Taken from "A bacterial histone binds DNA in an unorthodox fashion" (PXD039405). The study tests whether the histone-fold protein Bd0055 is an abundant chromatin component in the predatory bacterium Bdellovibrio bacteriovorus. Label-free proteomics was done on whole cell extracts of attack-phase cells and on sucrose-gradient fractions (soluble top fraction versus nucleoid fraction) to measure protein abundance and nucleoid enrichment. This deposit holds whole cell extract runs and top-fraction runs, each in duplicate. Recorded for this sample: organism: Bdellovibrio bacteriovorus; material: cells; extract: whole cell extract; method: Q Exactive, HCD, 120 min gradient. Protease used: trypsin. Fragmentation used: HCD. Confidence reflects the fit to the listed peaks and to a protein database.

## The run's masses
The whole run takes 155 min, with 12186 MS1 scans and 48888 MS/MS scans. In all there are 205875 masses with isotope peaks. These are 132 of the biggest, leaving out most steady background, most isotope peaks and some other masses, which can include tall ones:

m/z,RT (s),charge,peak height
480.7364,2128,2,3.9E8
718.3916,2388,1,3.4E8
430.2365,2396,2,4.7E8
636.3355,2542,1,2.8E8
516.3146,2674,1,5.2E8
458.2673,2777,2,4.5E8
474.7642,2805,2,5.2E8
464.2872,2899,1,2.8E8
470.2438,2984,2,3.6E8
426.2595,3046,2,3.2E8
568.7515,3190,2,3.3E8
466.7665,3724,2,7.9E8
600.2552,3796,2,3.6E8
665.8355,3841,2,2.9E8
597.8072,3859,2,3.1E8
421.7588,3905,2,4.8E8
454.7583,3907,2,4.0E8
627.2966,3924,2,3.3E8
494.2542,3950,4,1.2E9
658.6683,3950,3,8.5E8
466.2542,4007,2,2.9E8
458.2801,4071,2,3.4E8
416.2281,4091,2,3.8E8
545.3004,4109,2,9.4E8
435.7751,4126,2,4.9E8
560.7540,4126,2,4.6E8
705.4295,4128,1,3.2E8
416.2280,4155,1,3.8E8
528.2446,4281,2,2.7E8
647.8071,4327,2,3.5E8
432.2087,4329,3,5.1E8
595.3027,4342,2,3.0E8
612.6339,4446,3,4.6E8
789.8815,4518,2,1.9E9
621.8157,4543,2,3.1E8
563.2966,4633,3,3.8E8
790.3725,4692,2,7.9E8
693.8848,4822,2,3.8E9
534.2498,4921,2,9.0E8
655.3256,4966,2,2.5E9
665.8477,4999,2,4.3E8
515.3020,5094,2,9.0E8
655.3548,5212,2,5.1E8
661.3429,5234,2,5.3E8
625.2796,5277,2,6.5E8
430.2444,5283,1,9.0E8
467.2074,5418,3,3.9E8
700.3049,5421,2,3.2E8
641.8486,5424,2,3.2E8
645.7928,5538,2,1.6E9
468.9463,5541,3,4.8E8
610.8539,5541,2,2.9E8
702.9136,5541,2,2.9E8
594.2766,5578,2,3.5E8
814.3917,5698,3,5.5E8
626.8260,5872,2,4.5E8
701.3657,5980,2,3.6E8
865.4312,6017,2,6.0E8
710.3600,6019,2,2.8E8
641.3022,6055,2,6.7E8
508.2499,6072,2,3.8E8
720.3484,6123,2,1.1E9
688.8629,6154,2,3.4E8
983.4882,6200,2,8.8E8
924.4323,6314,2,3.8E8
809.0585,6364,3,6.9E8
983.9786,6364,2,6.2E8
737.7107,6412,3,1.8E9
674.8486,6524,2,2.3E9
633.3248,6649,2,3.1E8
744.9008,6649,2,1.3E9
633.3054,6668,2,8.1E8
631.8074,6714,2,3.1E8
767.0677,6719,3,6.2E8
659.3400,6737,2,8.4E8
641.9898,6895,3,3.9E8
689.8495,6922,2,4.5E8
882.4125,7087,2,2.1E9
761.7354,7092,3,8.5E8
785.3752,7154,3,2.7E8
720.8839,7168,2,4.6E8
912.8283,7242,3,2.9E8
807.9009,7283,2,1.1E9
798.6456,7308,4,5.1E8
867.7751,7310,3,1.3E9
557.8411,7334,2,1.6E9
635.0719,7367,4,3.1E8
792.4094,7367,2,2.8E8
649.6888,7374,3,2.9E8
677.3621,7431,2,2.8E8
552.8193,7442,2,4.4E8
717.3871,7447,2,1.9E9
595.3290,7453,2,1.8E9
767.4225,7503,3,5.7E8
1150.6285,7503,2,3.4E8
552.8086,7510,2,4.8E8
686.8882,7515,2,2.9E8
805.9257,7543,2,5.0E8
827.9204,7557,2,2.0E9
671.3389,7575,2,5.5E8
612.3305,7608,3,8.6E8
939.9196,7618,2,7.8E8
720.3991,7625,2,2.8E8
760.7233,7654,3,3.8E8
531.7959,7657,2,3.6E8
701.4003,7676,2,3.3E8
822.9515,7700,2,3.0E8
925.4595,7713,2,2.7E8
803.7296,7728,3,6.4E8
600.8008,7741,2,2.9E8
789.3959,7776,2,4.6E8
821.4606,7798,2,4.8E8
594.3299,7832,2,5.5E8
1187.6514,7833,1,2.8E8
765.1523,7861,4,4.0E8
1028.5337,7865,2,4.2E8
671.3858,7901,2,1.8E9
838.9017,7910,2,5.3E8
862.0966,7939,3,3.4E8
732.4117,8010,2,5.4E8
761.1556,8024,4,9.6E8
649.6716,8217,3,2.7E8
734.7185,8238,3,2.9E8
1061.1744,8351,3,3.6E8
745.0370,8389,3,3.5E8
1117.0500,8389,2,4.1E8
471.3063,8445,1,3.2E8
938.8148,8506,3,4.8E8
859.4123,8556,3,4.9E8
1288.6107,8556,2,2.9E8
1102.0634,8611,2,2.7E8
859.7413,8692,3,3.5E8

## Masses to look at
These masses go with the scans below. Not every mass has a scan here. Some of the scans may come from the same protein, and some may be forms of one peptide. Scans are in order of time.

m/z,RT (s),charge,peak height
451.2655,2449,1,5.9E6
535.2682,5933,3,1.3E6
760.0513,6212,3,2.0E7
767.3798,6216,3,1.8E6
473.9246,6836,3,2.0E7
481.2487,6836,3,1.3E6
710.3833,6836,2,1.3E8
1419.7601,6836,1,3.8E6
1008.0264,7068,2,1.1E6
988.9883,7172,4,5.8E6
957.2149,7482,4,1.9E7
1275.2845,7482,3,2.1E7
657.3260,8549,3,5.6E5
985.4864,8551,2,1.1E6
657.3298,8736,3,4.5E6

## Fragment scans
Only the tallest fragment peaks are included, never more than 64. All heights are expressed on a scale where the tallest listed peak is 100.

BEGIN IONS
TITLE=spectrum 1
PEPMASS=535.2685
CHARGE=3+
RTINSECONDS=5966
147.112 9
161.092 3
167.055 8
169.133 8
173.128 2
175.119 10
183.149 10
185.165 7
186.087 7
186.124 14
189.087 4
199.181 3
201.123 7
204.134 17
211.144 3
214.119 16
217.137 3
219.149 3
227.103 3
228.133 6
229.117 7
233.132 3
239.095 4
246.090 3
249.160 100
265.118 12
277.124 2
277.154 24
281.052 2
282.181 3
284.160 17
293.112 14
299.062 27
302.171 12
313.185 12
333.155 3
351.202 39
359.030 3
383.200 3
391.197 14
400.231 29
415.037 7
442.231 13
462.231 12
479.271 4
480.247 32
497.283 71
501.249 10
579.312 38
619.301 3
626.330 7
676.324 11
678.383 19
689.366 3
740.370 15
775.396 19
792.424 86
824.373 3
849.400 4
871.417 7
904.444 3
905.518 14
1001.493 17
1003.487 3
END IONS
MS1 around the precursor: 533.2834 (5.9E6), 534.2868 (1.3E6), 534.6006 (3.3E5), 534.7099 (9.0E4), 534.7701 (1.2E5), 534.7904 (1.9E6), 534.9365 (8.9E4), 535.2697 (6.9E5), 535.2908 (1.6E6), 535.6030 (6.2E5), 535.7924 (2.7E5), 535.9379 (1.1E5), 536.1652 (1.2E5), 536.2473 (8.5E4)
Annotated peaks:
a2	161.092
y1	175.119
b2	189.087
b3-H2O	284.160
b3	302.171
int FGQ	333.155
y4-NH3	383.200
y4	400.231
y5	497.283
y6	626.330
y7	740.370
y8	871.417
Proposed peptides:
1. TSLVFGQMNEPPGAR (99%)

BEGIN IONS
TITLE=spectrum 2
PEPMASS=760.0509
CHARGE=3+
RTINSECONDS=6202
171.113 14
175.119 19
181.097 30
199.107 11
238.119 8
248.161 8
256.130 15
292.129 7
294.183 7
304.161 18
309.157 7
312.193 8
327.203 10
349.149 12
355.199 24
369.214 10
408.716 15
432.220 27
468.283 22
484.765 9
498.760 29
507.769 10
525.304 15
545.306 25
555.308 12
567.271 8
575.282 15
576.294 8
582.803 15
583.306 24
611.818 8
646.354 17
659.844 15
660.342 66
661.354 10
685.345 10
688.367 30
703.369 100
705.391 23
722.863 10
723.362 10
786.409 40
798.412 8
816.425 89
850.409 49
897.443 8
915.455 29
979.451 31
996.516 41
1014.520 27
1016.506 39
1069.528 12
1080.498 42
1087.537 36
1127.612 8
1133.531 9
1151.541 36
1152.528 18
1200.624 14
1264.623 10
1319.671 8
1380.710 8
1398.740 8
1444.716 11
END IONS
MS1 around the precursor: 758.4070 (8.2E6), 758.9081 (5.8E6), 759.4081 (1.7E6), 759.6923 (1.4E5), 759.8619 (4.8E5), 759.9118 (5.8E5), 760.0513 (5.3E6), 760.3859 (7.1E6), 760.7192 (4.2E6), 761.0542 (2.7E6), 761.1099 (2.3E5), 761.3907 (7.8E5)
Annotated peaks:
int AV	171.113
y1	175.119
int PT-H2O	181.097
int PT	199.107
int PSA-H2O	238.119
int PSA	256.130
int YQ	292.129
int PTL-H2O	294.183
y2	304.161
int PTL	312.193
int GYQ	349.149
int PSAV	355.199
b4	369.214
y3	432.220
b5	468.283
b6	525.304
y4	545.306
y10-H2O²⁺	567.271
int PSAVGY	575.282
y5	646.354
b7	688.367
y6	703.369
y13-H2O²⁺	722.863
y13-H2O²⁺ iso1	723.362
y7-CH4SO	786.409
b8-H2O	798.412
b8	816.425
y7	850.409
y8-CH4SO	915.455
y8	979.451
b10-H2O	996.516
b10	1014.520
y9-CH4SO	1016.506
y9	1080.498
y10-CH4SO	1087.537
b11	1127.612
y10-H2O	1133.531
y10	1151.541
y11-CH4SO	1200.624
y11	1264.623
y13-H2O	1444.716
Proposed peptides:
1. IPSAVGYQPTLATEM[+15.9949]GTLQER (99%)

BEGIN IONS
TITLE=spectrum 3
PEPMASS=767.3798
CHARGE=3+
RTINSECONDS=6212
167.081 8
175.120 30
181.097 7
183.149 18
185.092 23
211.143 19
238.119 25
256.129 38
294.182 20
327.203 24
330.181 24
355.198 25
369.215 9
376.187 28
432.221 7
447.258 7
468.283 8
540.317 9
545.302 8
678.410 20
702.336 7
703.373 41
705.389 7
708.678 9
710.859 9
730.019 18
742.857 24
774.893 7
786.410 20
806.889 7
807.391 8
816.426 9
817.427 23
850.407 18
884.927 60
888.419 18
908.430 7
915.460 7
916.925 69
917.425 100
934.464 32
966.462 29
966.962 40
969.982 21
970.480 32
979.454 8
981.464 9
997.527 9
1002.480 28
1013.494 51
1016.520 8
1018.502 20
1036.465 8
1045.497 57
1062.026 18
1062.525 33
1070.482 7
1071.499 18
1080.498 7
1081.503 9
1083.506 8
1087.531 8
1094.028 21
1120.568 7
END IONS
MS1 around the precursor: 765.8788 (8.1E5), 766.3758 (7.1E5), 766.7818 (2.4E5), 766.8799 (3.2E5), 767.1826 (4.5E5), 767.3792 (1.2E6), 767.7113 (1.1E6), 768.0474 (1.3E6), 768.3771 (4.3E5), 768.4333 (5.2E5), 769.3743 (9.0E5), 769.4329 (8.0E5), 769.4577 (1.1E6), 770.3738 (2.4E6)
Annotated peaks: none made
Proposed peptides: no confident match

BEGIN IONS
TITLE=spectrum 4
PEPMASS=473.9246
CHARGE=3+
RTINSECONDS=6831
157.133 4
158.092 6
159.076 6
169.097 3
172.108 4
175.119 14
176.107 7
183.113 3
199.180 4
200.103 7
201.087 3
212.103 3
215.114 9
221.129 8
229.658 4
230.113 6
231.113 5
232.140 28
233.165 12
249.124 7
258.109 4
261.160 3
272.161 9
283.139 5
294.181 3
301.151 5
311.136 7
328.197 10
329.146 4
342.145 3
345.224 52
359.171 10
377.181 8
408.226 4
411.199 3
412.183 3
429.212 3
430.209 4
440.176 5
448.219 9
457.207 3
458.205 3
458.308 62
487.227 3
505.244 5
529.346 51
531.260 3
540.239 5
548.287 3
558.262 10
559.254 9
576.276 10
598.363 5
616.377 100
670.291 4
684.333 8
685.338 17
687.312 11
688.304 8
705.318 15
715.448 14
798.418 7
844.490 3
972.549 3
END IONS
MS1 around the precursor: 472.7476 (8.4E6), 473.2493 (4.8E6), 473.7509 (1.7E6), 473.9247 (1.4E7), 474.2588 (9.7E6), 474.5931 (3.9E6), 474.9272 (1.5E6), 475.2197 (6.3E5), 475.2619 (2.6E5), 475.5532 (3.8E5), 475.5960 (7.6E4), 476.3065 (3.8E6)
Annotated peaks:
y1-NH3	158.092
int SA	159.076
int QA-CO	172.108
y1	175.119
int QA	200.103
int AE	201.087
int TQ-H2O	212.103
y2-NH3	215.114
a2	221.129
y4²⁺	229.658
int TQ	230.113
b2-H2O	231.113
y2	232.140
b2	249.124
int GAE	258.109
int SAL	272.161
int TQA-H2O	283.139
int TQA	301.151
y3-NH3	328.197
int AGAE	329.146
y3	345.224
b3-H2O	359.171
b3	377.181
b4-H2O	430.209
b4	448.219
y4	458.308
b5-H2O	487.227
b5	505.244
y5	529.346
a6	548.287
b6-H2O	558.262
b6-NH3	559.254
b6	576.276
y6-H2O	598.363
y6	616.377
b7-H2O	687.312
b7	705.318
y7	715.448
y8	844.490
y10	972.549
Proposed peptides:
1. FTQAGAEVSALLGR (99%)

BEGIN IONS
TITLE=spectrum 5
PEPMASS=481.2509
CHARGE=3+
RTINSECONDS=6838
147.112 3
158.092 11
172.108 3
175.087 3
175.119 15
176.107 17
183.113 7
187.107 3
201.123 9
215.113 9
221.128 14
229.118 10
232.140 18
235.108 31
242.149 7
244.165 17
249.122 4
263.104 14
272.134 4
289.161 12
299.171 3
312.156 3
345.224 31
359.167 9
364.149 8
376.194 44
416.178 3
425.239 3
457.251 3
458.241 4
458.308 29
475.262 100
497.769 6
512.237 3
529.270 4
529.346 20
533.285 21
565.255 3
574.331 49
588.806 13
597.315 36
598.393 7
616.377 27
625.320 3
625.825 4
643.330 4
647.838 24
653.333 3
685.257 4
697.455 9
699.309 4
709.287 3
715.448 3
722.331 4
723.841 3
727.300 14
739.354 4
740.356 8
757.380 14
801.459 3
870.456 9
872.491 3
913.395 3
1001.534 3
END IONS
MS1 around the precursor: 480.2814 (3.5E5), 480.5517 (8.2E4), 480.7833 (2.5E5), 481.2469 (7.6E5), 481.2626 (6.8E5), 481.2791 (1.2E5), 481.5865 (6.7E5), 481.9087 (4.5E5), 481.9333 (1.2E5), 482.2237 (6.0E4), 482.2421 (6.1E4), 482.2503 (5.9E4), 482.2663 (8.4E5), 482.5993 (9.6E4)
Against scan 4, the neutral mass is about 21.98 Da heavier. Shared peaks include scan 4's b2, y1, y2, y3, y4, y5, y6 and y7. Shifted by that mass: scan 4's b7 to 727.300.
Annotated peaks:
y1-NH3	158.092
y1	175.119
int VS	187.107
y2-NH3	215.113
a2	221.128
y2	232.140
b2	249.122
y3	345.224
b3-H2O	359.167
y4	458.308
y10²⁺	497.769
y5	529.346
y11²⁺	533.285
y12-NH3²⁺	588.806
y12²⁺	597.315
y6	616.377
y13²⁺	647.838
a7	699.309
b7-H2O	709.287
y7	715.448
b7	727.300
b9	913.395
Proposed peptides:
1. FTQAGAEVSALLGR, carrying a sodium ion in place of a proton (+21.982 Da) at an undetermined site (90%)

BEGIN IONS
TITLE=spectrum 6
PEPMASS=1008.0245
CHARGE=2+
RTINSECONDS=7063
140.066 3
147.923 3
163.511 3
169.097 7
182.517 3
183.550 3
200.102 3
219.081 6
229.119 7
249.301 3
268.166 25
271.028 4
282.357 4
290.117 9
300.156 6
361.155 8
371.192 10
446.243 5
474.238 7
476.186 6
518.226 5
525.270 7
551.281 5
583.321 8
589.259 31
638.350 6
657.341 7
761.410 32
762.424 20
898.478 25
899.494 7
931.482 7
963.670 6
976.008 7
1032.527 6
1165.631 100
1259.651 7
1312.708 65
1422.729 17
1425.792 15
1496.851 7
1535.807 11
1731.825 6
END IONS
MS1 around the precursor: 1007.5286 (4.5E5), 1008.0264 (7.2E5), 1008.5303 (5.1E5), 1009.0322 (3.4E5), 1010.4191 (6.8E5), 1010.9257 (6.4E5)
Annotated peaks:
int PA	169.097
int AM[+15.9949]	219.081
b2	229.119
int PAV	268.166
int AAM[+15.9949]	290.117
b3	300.156
int AAM[+15.9949]A	361.155
b4	371.192
b5	518.226
b6-CH4SO	525.270
y5	551.281
y11²⁺	583.321
b6	589.259
b7-CH4SO	638.350
y7	761.410
y8	898.478
y11	1165.631
y12	1312.708
y13	1425.792
y14	1496.851
Proposed peptides:
1. DIAAM[+15.9949]AIFPAVHPLTSTSR with an M+1 precursor (99%)

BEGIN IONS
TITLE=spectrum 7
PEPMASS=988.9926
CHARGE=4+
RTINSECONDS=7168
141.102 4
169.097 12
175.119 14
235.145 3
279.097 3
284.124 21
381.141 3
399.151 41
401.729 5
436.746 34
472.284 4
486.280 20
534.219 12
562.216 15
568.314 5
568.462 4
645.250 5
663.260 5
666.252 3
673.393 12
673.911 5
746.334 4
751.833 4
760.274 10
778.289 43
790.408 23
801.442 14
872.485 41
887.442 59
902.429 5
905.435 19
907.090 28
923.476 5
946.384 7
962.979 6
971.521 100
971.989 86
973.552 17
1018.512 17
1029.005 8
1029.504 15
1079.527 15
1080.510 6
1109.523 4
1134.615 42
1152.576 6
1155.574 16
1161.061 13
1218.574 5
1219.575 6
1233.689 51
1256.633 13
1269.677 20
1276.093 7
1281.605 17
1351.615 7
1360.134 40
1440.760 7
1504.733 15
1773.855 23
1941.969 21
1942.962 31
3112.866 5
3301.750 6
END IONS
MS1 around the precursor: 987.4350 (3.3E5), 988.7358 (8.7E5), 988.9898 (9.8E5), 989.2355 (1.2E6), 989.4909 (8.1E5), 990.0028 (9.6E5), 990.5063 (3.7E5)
Annotated peaks:
b2-NH3	169.097
y1	175.119
b5-H2O²⁺	235.145
int DY	279.097
int PAD	284.124
int PADD	399.151
b9²⁺	436.746
b10²⁺	486.280
int PADDY	562.216
int PADDYT	663.260
b7	673.393
y7	790.408
b8	801.442
b9	872.485
y16²⁺	887.442
y8	905.435
y25³⁺	907.090
y18-NH3²⁺	962.979
y9	1018.512
y19²⁺	1029.005
y19²⁺ iso1	1029.504
y20²⁺	1079.527
b11	1134.615
y10	1155.574
y21²⁺	1161.061
y22²⁺	1218.574
b12	1233.689
y11	1256.633
y23²⁺	1276.093
y25-NH3²⁺	1351.615
y25²⁺	1360.134
y13	1504.733
y16	1773.855
y18	1941.969
y18 iso1	1942.962
Proposed peptides:
1. KGSITSVQAVYVPADDYTDPAPATTFTHLDATTNLDR with an M+1 precursor (90%)

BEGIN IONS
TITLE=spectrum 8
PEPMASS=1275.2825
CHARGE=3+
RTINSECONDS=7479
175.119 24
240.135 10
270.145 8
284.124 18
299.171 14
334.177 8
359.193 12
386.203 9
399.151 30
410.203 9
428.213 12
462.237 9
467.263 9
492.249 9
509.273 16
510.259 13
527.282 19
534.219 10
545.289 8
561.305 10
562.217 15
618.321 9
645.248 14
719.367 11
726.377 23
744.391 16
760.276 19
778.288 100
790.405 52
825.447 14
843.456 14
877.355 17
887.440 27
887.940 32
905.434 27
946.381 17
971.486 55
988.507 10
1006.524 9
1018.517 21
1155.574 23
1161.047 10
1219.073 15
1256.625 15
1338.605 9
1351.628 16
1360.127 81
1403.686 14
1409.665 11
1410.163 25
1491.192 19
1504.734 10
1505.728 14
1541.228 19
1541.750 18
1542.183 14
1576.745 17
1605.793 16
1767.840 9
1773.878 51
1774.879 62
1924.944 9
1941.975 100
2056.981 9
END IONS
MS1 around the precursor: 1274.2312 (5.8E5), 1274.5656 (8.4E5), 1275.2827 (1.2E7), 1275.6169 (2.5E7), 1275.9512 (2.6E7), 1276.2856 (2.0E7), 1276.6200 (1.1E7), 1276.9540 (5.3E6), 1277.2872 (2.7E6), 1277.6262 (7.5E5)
Annotated peaks:
y1	175.119
b3-H2O	240.135
int PAT	270.145
int PAD	284.124
int VQA	299.171
int AVY	334.177
b4	359.193
y3-NH3	386.203
int PADD	399.151
b5-H2O	428.213
int QAVY	462.237
b6-H2O	527.282
b6	545.289
int PADDY	562.217
y5	618.321
y6	719.367
b8-H2O	726.377
b8	744.391
y7	790.405
b9-H2O	825.447
b9	843.456
y16²⁺	887.440
y16²⁺ iso1	887.940
y8	905.434
y18²⁺	971.486
b10-H2O	988.507
b10	1006.524
y9	1018.517
y10	1155.574
y21²⁺	1161.047
y11	1256.625
y25-NH3²⁺	1351.628
y25²⁺	1360.127
y12	1403.686
y26²⁺	1409.665
y26²⁺ iso1	1410.163
y27²⁺	1491.192
y13	1504.734
y13 iso1	1505.728
y14	1605.793
b17	1767.840
y16	1773.878
y16 iso1	1774.879
y18-NH3	1924.944
y18	1941.975
y19	2056.981
Proposed peptides:
1. GSITSVQAVYVPADDYTDPAPATTFTHLDATTNLDR (99%)

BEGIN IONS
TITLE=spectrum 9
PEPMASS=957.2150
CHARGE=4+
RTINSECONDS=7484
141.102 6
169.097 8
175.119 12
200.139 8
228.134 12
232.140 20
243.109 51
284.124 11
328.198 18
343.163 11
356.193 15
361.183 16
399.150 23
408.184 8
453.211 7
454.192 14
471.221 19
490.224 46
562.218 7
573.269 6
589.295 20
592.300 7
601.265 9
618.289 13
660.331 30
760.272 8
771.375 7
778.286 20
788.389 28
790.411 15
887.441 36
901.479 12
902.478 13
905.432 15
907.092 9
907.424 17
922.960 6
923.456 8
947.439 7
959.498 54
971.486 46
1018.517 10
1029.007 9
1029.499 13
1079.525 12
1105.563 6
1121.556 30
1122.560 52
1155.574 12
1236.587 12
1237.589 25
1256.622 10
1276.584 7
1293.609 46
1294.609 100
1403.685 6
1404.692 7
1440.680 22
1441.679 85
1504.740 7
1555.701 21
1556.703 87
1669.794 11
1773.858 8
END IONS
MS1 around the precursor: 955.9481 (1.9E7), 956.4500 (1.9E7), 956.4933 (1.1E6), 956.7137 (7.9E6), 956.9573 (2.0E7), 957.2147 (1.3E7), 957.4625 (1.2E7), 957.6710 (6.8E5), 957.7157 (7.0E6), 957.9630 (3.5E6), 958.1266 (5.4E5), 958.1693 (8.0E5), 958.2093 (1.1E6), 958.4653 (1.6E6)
Annotated peaks:
y1	175.119
y7	790.411
y16²⁺	887.441
y8	905.432
y25³⁺	907.092
y25³⁺ iso1	907.424
y17²⁺	922.960
y17²⁺ iso1	923.456
y18²⁺	971.486
y9	1018.517
y19²⁺	1029.007
y20²⁺	1079.525
y10	1155.574
y11	1256.622
y12	1403.685
y12 iso1	1404.692
y13	1504.740
Proposed peptides:
1. GSITSVQAVYVPADDYTDPAPATTFTHLDATTNLDR with an M+2 precursor (90%)

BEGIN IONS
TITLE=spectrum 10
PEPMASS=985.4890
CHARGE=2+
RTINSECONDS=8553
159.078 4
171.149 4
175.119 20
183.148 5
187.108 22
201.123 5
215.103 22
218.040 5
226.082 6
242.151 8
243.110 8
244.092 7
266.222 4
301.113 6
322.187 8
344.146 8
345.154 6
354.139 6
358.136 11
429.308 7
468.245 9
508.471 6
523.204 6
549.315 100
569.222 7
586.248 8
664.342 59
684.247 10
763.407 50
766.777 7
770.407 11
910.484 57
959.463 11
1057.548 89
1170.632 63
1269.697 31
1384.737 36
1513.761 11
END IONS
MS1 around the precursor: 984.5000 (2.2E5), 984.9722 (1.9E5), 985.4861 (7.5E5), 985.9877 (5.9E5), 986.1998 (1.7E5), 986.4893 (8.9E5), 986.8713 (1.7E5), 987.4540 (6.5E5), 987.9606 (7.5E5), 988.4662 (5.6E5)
Annotated peaks:
y1	175.119
a2	187.108
b2	215.103
int EN-H2O	226.082
int NQ	243.110
int EN	244.092
y2	322.187
b3	344.146
int NQD	358.136
y4	549.315
b5-NH3	569.222
b5	586.248
y5	664.342
b6-NH3	684.247
y6	763.407
y7	910.484
y8	1057.548
y9	1170.632
y10	1269.697
y11	1384.737
Proposed peptides:
1. DVENQDVLFFVDNIFR (99%)

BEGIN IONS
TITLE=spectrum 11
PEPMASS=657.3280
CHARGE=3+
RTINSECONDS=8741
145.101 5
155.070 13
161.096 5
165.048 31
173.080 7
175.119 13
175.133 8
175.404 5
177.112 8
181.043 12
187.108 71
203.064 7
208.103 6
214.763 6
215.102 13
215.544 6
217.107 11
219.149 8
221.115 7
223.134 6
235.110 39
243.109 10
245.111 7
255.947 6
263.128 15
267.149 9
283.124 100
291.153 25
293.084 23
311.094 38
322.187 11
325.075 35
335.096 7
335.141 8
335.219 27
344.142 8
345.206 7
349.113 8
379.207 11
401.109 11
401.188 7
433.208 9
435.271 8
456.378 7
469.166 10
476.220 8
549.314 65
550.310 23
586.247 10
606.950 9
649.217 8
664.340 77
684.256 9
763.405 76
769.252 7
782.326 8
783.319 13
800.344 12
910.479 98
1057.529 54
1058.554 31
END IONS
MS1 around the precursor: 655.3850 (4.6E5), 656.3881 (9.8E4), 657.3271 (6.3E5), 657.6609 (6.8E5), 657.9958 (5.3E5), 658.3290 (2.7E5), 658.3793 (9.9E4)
Same neutral mass as scan 10, at another charge, but 3 min later. Recurring here: that scan's b3, b5, y1, y2, y4, y5, y6 and y7.
Annotated peaks:
y1	175.119
a2	187.108
b2	215.102
int NQ	243.109
y2	322.187
b3	344.142
y3	435.271
y4	549.314
b5	586.247
y5	664.340
y6	763.405
b7-H2O	782.326
b7-NH3	783.319
b7	800.344
y7	910.479
Proposed peptides:
1. DVENQDVLFFVDNIFR (99%)

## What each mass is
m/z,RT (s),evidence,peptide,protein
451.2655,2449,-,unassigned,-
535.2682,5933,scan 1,TSLVFGQMNEPPGAR,atpD
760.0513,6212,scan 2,IPSAVGYQPTLATEM[+15.9949]GTLQER,atpD
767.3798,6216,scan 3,unassigned,-
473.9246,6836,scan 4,FTQAGAEVSALLGR,atpD
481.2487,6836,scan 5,FTQAGAEVSALLGR + a sodium ion in place of a proton (+21.982 Da) (site open),atpD
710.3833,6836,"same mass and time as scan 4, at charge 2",FTQAGAEVSALLGR,atpD
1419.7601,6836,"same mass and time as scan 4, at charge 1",FTQAGAEVSALLGR,atpD
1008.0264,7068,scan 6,DIAAM[+15.9949]AIFPAVHPLTSTSR with an M+1 precursor,atpD
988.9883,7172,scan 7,KGSITSVQAVYVPADDYTDPAPATTFTHLDATTNLDR with an M+1 precursor,atpD
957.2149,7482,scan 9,GSITSVQAVYVPADDYTDPAPATTFTHLDATTNLDR with an M+2 precursor,atpD
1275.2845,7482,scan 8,GSITSVQAVYVPADDYTDPAPATTFTHLDATTNLDR,atpD
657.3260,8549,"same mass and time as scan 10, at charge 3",DVENQDVLFFVDNIFR,atpD
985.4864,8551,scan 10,DVENQDVLFFVDNIFR,atpD
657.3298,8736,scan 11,DVENQDVLFFVDNIFR,atpD

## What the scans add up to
- Scans 1, 2, 4, 5, 6, 7, 8, 9, 10 and 11: 7 peptides of ATP synthase subunit beta (atpD, Q6MGM7). These scans cover residues 208-222, 238-288 and 294-349 of its 468 residues.